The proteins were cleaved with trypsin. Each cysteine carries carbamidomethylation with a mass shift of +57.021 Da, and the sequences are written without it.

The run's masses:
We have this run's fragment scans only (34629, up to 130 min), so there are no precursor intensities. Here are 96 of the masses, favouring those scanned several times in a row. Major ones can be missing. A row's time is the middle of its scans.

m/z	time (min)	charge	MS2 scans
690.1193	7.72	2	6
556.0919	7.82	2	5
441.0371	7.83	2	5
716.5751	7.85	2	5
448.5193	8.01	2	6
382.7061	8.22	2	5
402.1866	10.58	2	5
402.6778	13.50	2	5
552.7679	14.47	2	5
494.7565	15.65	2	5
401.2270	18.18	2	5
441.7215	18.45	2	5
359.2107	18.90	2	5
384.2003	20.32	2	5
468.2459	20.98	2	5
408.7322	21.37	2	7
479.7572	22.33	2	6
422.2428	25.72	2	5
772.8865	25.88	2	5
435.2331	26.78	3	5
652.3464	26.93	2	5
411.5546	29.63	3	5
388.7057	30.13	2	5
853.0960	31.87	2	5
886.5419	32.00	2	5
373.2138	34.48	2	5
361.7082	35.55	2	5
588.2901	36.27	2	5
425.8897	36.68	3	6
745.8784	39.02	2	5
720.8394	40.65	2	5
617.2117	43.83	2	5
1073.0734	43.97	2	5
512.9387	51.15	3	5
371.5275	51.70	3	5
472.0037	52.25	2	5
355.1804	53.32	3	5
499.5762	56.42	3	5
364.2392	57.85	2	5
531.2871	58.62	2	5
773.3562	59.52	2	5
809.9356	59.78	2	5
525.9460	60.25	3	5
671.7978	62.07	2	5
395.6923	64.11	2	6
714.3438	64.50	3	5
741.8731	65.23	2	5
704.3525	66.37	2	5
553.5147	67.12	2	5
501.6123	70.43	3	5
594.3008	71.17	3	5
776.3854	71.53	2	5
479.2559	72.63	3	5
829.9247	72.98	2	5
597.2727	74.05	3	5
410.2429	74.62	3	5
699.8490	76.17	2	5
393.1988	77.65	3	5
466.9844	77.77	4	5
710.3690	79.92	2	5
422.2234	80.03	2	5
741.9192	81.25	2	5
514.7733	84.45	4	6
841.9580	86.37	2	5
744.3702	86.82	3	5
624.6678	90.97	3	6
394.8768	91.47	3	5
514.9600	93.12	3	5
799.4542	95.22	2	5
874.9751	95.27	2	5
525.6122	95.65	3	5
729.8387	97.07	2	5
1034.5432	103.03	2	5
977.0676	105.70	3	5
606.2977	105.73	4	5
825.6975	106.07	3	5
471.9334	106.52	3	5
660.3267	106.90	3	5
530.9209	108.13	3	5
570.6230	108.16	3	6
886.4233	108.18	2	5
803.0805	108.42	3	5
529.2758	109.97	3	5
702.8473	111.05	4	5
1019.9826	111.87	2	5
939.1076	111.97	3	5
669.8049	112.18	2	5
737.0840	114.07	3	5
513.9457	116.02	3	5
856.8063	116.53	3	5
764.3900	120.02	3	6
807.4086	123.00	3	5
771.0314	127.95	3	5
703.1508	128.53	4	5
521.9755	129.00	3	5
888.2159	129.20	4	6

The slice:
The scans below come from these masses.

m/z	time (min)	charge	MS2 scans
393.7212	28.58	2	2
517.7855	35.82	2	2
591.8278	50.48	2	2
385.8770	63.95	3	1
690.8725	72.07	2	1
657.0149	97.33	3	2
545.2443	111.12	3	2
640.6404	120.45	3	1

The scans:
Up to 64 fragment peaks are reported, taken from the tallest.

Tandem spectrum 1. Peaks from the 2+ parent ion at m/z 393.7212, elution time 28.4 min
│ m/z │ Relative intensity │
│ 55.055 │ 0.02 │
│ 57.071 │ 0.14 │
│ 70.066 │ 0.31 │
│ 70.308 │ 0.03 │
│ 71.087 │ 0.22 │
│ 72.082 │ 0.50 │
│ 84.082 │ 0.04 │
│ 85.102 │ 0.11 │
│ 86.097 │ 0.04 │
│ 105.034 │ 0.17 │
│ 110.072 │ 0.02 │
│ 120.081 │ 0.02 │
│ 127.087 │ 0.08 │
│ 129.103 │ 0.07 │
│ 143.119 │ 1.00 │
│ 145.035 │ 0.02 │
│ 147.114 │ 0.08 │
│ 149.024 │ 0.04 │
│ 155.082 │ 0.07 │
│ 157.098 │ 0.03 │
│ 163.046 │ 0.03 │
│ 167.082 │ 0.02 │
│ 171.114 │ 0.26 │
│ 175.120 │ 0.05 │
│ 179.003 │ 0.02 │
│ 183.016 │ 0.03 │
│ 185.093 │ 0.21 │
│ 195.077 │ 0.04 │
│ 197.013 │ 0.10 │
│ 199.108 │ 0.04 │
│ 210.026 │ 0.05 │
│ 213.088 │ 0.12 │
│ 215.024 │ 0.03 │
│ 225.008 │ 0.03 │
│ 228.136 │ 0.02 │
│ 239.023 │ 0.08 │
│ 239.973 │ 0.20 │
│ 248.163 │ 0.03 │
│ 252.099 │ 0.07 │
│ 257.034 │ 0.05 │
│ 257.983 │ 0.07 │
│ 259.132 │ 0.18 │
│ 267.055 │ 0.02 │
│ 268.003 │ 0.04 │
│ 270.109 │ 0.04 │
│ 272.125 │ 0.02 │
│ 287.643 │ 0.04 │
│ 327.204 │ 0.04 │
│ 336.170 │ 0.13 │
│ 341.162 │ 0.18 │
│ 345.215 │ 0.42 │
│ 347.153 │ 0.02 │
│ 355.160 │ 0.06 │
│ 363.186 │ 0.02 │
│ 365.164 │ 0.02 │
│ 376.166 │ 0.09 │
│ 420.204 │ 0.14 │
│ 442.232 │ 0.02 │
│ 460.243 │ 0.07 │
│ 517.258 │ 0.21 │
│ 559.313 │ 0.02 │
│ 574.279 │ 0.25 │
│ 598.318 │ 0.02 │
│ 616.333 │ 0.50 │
Ion assignments: 70.066: immonium P, 72.082: immonium V, 84.082: immonium K-NH3, 129.103: y1-H2O, 143.119: a2, 147.114: y1, 157.098: int. VG, 171.114: b2, 199.108: int. PT, 228.136: b3, 248.163: y2, 272.125: int. GVD, 327.204: b4, 345.215: y3, 442.232: b5, 460.243: y4, 559.313: y5, 598.318: y6-H2O, 616.333: y6
Peptide candidates:
- AVGVDPTK (99%)
Another precursor seems to contribute: DPGPGGMR (2+), giving 175.120: y1, 213.088: b2, 270.109: b3, 363.186: y3, 420.204: y4, 517.258: y5, 574.279: y6

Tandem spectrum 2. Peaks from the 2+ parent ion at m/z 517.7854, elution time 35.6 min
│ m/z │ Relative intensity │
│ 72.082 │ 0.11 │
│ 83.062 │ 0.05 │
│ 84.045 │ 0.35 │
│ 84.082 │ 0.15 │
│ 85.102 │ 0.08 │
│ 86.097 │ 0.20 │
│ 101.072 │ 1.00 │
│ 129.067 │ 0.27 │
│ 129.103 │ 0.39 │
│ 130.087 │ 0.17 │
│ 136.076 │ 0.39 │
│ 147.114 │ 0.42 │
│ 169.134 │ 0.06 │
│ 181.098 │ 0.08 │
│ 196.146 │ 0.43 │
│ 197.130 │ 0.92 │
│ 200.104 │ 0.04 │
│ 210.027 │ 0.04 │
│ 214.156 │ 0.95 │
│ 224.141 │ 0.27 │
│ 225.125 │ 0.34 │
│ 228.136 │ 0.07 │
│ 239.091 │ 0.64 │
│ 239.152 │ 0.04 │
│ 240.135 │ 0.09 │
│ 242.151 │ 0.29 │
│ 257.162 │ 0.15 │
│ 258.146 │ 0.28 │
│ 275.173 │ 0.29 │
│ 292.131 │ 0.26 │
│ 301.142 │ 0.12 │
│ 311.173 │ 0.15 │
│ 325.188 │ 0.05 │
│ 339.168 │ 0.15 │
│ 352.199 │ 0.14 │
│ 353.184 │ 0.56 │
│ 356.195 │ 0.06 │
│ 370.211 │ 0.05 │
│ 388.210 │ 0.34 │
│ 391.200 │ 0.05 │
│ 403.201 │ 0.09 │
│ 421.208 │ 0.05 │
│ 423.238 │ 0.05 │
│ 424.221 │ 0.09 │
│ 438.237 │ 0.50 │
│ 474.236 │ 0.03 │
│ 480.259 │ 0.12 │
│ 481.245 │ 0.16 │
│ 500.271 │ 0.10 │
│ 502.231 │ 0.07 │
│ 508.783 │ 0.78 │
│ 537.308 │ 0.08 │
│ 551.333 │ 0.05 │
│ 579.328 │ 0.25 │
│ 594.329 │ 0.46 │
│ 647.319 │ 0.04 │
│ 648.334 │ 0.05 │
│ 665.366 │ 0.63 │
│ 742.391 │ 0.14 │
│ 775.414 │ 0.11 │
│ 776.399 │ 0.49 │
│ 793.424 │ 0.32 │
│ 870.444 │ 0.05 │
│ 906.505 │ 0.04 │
Ion assignments: 72.082: immonium V, 84.045: immonium Q-NH3, 84.082: immonium K-NH3, 86.097: immonium L/I, 101.072: a1, 129.067: int. AG, 129.103: y1-H2O, 130.087: y1-NH3, 136.076: immonium Y, 147.114: y1, 200.104: int. QA, 214.156: a2, 224.141: b2-H2O, 225.125: b2-NH3, 228.136: int. AGV, 242.151: b2, 257.162: y2-H2O, 258.146: y2-NH3, 275.173: y2, 292.131: int. YQ, 352.199: b3-H2O, 353.184: b3-NH3, 356.195: int. QAGV, 370.211: b3, 391.200: int. VYQ, 421.208: y3-NH3, 423.238: b4-H2O, 424.221: b4-NH3, 438.237: y3, 480.259: b5-H2O, 481.245: b5-NH3, 508.783: parent-H2O++, 537.308: y4, 579.328: b6-H2O, 594.329: y5, 648.334: y6-NH3, 665.366: y6, 742.391: b7-H2O, 776.399: y7-NH3, 793.424: y7, 870.444: b8-H2O, 906.505: y8
Peptide candidates:
- QIQAGVYQK (99%)

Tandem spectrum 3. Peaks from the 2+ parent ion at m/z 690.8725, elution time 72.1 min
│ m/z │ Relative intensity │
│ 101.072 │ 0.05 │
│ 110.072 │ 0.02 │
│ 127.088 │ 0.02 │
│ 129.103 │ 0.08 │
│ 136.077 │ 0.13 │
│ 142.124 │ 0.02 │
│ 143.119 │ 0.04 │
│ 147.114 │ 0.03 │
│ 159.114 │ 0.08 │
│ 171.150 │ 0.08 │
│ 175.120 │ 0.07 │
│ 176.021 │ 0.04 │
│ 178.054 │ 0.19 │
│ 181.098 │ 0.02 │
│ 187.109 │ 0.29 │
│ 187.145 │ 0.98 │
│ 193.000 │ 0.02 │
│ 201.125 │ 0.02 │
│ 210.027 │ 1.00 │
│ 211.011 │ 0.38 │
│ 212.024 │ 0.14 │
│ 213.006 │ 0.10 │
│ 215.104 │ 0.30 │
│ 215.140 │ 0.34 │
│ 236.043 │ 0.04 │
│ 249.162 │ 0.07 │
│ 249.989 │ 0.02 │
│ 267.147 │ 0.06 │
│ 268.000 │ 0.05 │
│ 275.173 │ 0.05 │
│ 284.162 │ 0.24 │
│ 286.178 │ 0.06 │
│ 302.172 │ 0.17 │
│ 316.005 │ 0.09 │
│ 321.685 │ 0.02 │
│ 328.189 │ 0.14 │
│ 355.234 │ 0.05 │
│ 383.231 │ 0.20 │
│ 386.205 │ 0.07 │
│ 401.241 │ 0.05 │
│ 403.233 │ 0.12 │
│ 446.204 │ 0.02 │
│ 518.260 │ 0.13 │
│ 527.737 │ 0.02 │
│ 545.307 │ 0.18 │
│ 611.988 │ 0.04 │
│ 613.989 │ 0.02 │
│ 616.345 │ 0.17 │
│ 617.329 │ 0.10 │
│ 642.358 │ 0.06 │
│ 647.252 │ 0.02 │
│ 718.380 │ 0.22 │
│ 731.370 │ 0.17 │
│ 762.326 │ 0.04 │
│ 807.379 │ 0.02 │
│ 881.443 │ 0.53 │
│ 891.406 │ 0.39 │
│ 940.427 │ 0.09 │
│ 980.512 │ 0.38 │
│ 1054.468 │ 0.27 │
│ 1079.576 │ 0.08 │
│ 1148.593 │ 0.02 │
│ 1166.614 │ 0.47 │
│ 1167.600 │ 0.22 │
Ion assignments: 101.072: immonium Q, 129.103: y1-H2O, 136.077: immonium Y, 147.114: y1, 159.114: int. SV-CO, 187.109: int. SV, 187.145: a2, 201.125: y2-NH3, 215.140: b2, 275.173: y3, 284.162: b3-H2O, 286.178: int. SVV, 302.172: b3, 383.231: b4-H2O, 386.205: y4-NH3, 401.241: b4, 403.233: y4, 518.260: y5, 617.329: y6, 718.380: y7, 881.443: y8, 980.512: y9, 1079.576: y10, 1148.593: y11-H2O, 1166.614: y11
Peptide candidates:
- TISVVYTVDQGAK (99%)
Another precursor seems to contribute: DVLYCDAPSSVR (2+), giving 175.120: y1, 215.104: b2, 328.189: b3, 545.307: y5, 616.345: y6, 731.370: y7, 891.406: y8, 1054.468: y9

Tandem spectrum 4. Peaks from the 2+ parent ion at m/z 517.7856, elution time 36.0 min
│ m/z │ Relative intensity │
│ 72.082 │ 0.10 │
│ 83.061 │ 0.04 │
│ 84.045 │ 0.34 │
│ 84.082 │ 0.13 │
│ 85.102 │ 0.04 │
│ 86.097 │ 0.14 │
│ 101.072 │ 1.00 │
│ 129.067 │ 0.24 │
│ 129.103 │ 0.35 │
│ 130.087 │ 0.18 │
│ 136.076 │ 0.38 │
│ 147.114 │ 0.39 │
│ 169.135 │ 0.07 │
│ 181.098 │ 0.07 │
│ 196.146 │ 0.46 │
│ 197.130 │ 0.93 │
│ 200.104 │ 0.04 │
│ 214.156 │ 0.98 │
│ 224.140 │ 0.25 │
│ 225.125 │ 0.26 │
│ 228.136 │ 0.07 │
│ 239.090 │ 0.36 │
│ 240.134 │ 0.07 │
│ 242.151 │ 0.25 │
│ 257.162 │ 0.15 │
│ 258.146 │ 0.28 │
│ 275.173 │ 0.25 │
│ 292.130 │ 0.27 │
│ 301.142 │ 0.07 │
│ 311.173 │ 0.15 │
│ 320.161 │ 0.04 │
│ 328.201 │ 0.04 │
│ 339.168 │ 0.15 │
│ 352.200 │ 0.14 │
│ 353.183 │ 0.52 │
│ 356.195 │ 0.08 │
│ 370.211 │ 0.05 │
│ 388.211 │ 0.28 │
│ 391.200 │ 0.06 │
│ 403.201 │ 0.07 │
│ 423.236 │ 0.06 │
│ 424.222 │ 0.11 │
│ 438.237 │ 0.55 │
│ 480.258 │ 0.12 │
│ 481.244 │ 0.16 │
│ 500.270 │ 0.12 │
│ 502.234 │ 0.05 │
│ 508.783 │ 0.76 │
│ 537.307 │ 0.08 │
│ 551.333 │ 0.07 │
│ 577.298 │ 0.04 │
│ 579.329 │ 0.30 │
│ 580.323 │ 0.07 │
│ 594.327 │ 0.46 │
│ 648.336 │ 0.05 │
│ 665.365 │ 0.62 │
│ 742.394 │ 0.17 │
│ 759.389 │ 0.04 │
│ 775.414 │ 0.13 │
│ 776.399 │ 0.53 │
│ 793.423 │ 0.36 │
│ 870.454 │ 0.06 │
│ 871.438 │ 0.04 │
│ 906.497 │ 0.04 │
Same precursor as scan 2 and at about the same time. Shared peaks include scan 2's b3, y1, y2, y3, y4, y5, y6 and y7.
Ion assignments: 72.082: immonium V, 84.045: immonium Q-NH3, 84.082: immonium K-NH3, 86.097: immonium L/I, 101.072: a1, 129.067: int. AG, 129.103: y1-H2O, 130.087: y1-NH3, 136.076: immonium Y, 147.114: y1, 200.104: int. QA, 214.156: a2, 224.140: b2-H2O, 225.125: b2-NH3, 228.136: int. AGV, 242.151: b2, 257.162: y2-H2O, 258.146: y2-NH3, 275.173: y2, 292.130: int. YQ, 320.161: int. GVY, 352.200: b3-H2O, 353.183: b3-NH3, 356.195: int. QAGV, 370.211: b3, 391.200: int. VYQ, 423.236: b4-H2O, 424.222: b4-NH3, 438.237: y3, 480.258: b5-H2O, 481.244: b5-NH3, 508.783: parent-H2O++, 537.307: y4, 577.298: y5-NH3, 579.329: b6-H2O, 594.327: y5, 648.336: y6-NH3, 665.365: y6, 742.394: b7-H2O, 776.399: y7-NH3, 793.423: y7, 870.454: b8-H2O, 871.438: b8-NH3
Peptide candidates:
- QIQAGVYQK (99%)

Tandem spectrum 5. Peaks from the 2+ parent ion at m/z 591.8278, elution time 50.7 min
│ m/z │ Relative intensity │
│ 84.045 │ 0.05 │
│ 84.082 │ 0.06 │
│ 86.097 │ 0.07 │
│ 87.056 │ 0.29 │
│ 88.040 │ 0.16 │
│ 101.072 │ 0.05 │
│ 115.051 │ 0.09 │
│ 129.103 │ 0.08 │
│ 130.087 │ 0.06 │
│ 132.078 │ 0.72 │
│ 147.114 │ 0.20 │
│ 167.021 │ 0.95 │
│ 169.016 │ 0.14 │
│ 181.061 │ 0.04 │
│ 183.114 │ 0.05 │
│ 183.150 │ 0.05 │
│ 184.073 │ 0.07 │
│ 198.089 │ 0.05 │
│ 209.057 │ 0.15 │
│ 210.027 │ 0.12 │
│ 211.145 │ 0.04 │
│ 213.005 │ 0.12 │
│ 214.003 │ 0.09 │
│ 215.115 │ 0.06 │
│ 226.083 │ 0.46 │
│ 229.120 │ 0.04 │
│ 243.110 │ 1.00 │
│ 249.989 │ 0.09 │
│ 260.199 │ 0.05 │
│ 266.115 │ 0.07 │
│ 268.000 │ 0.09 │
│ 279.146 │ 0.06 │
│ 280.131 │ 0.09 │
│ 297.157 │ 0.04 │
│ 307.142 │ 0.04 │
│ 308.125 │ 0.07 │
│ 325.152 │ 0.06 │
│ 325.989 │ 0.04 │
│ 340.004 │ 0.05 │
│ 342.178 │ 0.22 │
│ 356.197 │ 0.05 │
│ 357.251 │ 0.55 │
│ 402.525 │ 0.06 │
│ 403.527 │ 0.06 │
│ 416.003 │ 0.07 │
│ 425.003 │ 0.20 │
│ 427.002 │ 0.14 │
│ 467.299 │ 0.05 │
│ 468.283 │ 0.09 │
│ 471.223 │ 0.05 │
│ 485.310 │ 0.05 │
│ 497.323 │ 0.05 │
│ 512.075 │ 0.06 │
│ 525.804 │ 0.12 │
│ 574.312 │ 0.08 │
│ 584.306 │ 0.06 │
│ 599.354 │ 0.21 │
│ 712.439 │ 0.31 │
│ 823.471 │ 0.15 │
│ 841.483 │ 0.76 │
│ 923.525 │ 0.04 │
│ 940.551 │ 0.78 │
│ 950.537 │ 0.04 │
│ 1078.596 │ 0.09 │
Ion assignments: 84.045: immonium E-H2O, 84.082: immonium K-NH3, 86.097: immonium L/I, 87.056: a1, 101.072: immonium Q, 129.103: y1-H2O, 130.087: y1-NH3, 147.114: y1, 183.150: int. PI-CO, 211.145: int. PI, 215.115: a2, 226.083: b2-NH3, 229.120: int. VE, 243.110: b2, 260.199: y2, 325.152: b3-NH3, 342.178: b3, 356.197: int. LNQ, 357.251: y3, 467.299: y4-H2O, 468.283: y4-NH3, 471.223: b4, 485.310: y4, 525.804: y9-H2O++, 584.306: b5, 599.354: y5, 712.439: y6, 823.471: y7-H2O, 841.483: y7, 923.525: y8-NH3, 940.551: y8
Peptide candidates:
- NQVELNQPIK (99%)

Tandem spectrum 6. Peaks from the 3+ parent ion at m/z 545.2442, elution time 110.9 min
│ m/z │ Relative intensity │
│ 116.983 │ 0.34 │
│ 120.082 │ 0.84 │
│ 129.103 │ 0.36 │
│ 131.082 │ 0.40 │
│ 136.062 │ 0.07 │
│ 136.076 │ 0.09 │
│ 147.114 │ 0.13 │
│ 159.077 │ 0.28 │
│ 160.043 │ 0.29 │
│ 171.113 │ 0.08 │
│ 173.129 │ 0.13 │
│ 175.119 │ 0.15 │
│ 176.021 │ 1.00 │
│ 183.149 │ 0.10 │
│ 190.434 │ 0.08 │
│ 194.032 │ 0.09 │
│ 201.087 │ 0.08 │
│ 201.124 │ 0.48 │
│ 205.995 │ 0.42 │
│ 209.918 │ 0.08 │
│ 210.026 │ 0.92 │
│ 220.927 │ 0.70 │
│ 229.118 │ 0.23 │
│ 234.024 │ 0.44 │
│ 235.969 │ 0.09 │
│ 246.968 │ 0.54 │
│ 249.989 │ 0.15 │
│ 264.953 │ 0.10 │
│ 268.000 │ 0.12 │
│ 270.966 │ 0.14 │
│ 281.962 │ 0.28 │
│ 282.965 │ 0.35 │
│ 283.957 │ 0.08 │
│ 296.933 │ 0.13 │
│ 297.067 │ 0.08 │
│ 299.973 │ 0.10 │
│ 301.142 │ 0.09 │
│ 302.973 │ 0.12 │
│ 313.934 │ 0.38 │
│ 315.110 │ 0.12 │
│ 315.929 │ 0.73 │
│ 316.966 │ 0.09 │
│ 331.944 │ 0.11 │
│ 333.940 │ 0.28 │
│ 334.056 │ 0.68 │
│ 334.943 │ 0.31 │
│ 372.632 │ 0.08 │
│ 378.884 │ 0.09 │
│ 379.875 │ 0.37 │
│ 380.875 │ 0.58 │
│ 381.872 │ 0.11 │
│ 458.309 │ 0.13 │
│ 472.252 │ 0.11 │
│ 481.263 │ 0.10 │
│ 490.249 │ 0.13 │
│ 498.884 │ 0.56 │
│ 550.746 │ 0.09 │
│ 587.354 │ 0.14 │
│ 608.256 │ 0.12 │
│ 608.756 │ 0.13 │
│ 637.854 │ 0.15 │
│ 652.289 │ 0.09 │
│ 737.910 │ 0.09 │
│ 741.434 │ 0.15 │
Ion assignments: no assignments
Peptide candidates: unassigned

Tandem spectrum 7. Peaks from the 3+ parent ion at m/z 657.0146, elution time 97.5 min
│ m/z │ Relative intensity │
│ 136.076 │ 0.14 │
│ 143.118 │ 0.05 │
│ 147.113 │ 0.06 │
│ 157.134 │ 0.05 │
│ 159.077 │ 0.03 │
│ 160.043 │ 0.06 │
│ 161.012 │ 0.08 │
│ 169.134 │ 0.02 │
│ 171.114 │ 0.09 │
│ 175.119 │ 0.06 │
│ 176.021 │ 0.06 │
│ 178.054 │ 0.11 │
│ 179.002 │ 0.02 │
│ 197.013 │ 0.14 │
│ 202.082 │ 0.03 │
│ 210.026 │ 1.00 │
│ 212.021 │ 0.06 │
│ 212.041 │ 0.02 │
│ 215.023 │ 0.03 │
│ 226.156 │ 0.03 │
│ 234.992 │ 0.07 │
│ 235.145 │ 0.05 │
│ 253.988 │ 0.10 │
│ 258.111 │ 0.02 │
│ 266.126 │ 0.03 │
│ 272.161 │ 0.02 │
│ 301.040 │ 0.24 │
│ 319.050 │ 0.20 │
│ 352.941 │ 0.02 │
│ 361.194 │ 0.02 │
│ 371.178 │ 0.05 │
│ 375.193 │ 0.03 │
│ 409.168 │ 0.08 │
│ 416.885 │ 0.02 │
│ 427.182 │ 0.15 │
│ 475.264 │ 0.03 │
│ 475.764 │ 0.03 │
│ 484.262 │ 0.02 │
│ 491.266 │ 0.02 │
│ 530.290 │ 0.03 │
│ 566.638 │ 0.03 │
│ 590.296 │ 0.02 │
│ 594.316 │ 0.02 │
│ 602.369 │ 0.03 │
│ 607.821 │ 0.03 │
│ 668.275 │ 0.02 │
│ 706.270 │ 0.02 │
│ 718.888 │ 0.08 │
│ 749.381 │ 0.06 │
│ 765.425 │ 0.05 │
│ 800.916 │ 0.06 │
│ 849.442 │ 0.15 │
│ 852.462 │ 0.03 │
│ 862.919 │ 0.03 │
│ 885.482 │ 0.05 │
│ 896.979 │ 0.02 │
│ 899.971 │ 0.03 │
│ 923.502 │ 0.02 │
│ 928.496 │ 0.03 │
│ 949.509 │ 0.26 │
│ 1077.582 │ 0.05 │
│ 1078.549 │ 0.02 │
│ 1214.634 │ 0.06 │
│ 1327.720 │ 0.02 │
Ion assignments: 136.076: immonium Y, 143.118: a2, 171.114: b2, 175.119: y1, 272.161: b3, 371.178: int. PCL, 475.264: y8++, 475.764: y8++ iso1, 484.262: int. PCLI, 530.290: y9-H2O++, 566.638: y14+++, 602.369: y5, 607.821: y10++, 749.381: int. PCLIHQ, 765.425: y6, 800.916: y13++, 849.442: y14++, 852.462: y7, 899.971: y15++, 928.496: y16++, 949.509: y8, 1077.582: y9, 1214.634: y10, 1327.720: y11
Peptide candidates:
- LGTPCLIHQPSYSLINR (99%)

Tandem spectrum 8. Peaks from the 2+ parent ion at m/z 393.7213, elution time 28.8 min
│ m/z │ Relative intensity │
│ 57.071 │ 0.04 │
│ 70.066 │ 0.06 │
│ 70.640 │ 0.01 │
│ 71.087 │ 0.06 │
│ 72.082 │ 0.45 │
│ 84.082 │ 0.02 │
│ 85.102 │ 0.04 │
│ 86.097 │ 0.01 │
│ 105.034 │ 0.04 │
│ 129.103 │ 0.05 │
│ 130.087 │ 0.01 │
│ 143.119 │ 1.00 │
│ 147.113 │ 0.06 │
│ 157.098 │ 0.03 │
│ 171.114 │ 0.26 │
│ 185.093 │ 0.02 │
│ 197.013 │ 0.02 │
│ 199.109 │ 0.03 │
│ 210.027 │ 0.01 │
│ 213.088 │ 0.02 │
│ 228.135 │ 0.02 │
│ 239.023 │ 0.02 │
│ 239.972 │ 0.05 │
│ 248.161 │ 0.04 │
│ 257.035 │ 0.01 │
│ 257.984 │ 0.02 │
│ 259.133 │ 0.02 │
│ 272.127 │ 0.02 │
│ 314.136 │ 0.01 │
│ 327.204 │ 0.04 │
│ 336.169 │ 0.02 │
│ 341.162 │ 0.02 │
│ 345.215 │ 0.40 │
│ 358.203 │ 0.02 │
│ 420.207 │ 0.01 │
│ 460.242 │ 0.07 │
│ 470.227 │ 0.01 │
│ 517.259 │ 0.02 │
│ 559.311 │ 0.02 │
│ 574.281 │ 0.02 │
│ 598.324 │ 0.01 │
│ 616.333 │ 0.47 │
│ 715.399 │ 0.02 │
The same precursor as scan 1 and at about the same time. The peaks in common include scan 1's b3, b4, y1, y2, y3, y4, y5 and y6.
Ion assignments: 70.066: immonium P, 72.082: immonium V, 84.082: immonium K-NH3, 129.103: y1-H2O, 130.087: y1-NH3, 143.119: a2, 147.113: y1, 157.098: int. VG, 171.114: b2, 185.093: int. DP-CO, 199.109: int. PT, 213.088: int. DP, 228.135: b3, 248.161: y2, 272.127: int. GVD, 314.136: int. DPT, 327.204: b4, 345.215: y3, 358.203: y7++, 460.242: y4, 559.311: y5, 598.324: y6-H2O, 616.333: y6, 715.399: y7
Peptide candidates:
- AVGVDPTK (99%)

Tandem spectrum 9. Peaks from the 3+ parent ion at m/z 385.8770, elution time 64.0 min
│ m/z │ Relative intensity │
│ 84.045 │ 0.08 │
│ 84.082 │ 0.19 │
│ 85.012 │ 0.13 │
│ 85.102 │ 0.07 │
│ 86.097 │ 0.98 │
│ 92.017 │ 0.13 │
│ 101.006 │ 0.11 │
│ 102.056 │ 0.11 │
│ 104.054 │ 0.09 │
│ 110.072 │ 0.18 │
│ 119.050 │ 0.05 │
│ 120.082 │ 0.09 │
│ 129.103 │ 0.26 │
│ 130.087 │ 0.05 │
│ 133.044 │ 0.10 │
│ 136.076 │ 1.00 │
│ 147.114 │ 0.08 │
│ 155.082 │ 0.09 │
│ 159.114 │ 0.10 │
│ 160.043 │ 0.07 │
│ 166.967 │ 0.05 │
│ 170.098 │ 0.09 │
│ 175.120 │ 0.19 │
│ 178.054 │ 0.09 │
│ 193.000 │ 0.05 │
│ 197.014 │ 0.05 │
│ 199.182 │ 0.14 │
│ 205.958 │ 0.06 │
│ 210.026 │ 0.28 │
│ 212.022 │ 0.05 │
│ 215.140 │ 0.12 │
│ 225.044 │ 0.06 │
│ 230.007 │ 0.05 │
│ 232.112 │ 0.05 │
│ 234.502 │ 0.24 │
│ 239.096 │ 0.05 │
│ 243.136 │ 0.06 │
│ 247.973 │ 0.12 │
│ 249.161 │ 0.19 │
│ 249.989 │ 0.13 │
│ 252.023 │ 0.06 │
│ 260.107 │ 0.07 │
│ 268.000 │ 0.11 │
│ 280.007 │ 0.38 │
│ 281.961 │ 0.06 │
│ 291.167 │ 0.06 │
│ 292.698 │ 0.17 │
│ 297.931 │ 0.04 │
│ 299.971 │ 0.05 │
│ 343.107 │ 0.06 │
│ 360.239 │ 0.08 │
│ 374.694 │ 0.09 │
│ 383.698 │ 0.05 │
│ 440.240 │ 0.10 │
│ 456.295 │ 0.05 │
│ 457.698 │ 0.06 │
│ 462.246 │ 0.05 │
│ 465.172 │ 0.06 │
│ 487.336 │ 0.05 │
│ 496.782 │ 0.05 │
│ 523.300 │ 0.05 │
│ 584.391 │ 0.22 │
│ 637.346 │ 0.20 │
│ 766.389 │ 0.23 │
Ion assignments: 84.045: immonium E-H2O, 84.082: immonium K-NH3, 86.097: immonium L/I, 102.056: immonium E, 136.076: immonium Y, 175.120: y1, 249.161: a2, 360.239: y3, 374.694: y6-H2O++, 383.698: y6++, 440.240: y7++, 496.782: y8++, 523.300: y4, 637.346: y5, 766.389: y6
Peptide candidates:
- YLIENYGKR (99%)

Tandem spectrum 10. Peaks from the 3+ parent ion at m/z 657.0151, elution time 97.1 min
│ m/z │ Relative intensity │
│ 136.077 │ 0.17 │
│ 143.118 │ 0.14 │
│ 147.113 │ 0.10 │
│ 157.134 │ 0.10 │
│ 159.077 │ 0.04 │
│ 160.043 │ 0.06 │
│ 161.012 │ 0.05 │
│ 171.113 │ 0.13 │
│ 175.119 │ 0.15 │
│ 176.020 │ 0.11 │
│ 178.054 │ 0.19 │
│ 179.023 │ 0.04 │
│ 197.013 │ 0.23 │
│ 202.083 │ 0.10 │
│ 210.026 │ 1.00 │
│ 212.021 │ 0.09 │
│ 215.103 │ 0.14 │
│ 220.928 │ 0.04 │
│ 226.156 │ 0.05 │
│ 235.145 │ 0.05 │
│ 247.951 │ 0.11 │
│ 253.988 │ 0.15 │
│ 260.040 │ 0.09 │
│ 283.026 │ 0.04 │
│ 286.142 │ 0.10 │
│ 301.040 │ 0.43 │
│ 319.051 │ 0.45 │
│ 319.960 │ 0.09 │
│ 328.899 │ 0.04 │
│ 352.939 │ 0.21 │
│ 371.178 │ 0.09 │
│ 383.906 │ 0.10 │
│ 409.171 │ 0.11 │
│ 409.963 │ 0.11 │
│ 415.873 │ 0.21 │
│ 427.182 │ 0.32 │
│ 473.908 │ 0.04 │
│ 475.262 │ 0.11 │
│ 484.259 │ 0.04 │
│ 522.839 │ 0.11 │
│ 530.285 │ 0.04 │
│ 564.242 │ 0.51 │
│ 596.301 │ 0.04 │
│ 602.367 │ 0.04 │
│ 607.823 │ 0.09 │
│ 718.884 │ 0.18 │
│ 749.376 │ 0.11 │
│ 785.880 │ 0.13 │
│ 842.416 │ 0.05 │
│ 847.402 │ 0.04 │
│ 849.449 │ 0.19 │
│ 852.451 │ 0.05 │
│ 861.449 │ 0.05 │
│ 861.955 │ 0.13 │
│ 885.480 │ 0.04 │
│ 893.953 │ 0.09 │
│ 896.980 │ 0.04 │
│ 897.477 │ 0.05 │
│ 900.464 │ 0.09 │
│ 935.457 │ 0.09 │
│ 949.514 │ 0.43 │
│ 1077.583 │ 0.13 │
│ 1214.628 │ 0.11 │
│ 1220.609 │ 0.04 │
The same precursor as scan 7 and at about the same time. Recurring here: that scan's y5, y7, y8, y8++, y9, y10, y10++ and y14++.
Ion assignments: 136.077: immonium Y, 143.118: a2, 171.113: b2, 175.119: y1, 371.178: int. PCL, 475.262: y8++, 484.259: int. PCLI, 530.285: y9-H2O++, 602.367: y5, 607.823: y10++, 749.376: int. PCLIHQ, 849.449: y14++, 852.451: y7, 949.514: y8, 1077.583: y9, 1214.628: y10
Peptide candidates:
- LGTPCLIHQPSYSLINR (99%)

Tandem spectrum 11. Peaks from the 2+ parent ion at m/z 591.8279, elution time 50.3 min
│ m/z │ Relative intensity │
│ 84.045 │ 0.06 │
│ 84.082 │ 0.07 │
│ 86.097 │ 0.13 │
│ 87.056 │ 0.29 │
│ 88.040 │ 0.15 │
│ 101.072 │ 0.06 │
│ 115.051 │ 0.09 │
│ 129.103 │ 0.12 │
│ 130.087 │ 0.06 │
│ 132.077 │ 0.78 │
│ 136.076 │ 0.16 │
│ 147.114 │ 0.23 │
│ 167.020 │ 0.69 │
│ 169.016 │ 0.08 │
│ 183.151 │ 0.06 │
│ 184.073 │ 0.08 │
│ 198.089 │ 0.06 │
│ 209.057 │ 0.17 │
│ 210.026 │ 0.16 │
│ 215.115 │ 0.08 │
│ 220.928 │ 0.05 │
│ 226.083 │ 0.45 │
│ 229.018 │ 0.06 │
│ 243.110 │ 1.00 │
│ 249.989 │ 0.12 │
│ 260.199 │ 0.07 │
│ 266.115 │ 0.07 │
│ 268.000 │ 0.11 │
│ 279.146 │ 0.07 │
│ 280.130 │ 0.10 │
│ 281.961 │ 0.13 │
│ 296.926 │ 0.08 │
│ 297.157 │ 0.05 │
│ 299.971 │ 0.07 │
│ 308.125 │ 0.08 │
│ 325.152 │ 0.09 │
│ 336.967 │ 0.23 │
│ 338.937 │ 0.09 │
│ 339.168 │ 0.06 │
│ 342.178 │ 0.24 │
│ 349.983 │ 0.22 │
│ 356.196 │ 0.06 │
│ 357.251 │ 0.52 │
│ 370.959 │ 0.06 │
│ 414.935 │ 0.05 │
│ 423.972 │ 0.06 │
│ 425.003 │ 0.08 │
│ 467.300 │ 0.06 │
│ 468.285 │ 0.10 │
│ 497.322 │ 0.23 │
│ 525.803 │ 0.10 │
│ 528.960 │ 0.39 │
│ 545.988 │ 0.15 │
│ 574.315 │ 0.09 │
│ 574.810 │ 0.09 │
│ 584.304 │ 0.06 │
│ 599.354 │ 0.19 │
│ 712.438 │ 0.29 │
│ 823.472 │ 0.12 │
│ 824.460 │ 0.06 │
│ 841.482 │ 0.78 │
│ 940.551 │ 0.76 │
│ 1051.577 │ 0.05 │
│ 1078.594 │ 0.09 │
The same precursor as scan 5 and at about the same time. Shared peaks include scan 5's b5, y1, y2, y3, y5, y6, y7 and y8.
Ion assignments: 84.045: immonium E-H2O, 84.082: immonium K-NH3, 86.097: immonium L/I, 87.056: a1, 101.072: immonium Q, 129.103: y1-H2O, 130.087: y1-NH3, 147.114: y1, 215.115: a2, 226.083: b2-NH3, 243.110: b2, 260.199: y2, 325.152: b3-NH3, 342.178: b3, 356.196: int. LNQ, 357.251: y3, 467.300: y4-H2O, 468.285: y4-NH3, 525.803: y9-H2O++, 584.304: b5, 599.354: y5, 712.438: y6, 823.472: y7-H2O, 824.460: y7-NH3, 841.482: y7, 940.551: y8, 1051.577: y9-NH3
Peptide candidates:
- NQVELNQPIK (99%)

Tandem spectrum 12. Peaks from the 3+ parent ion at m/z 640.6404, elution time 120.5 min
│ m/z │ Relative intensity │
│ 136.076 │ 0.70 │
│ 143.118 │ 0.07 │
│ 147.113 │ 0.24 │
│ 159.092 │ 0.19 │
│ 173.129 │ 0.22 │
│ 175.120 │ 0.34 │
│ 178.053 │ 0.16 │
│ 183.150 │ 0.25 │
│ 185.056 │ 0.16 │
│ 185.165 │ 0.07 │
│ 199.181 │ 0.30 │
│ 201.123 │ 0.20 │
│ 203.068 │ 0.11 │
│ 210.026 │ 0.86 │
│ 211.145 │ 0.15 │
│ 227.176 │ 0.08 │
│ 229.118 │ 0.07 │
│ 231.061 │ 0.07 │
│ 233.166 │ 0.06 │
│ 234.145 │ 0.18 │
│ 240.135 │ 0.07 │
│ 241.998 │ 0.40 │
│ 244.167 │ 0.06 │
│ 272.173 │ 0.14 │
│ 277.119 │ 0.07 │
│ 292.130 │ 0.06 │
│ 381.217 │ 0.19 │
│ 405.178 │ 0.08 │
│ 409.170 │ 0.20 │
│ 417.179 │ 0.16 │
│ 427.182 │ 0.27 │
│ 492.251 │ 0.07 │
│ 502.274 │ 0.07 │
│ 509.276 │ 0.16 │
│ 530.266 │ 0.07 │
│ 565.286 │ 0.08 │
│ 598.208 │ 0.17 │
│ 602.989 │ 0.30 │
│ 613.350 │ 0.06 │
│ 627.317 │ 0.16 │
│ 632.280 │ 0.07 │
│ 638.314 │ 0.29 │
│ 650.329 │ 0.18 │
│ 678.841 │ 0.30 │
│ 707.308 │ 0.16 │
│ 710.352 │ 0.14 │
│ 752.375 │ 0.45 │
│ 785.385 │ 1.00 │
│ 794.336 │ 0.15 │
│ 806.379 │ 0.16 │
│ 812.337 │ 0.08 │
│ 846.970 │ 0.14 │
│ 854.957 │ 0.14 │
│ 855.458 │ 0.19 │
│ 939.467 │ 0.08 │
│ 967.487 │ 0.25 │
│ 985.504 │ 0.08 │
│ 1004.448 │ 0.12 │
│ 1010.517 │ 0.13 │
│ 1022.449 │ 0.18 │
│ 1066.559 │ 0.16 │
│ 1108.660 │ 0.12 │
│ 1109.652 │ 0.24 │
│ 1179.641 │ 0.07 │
Ion assignments: 136.076: immonium Y, 147.113: y1, 203.068: a2, 231.061: b2, 234.145: y2, 381.217: y3, 405.178: int. FEQ, 492.251: y4-NH3, 509.276: y4, 627.317: y11-NH3++, 632.280: b5-H2O, 638.314: y5, 707.308: b6, 785.385: y6, 806.379: b7, 967.487: y8-H2O, 985.504: y8, 1004.448: b9-H2O, 1022.449: b9
Peptide candidates:
- DDYQKGVESIFEQFSK (99%)

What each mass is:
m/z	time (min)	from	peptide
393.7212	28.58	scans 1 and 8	AVGVDPTK
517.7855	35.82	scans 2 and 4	QIQAGVYQK
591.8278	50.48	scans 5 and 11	NQVELNQPIK
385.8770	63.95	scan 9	YLIENYGKR
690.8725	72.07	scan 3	TISVVYTVDQGAK
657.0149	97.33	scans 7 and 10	LGTPCLIHQPSYSLINR
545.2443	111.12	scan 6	unknown
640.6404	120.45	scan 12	DDYQKGVESIFEQFSK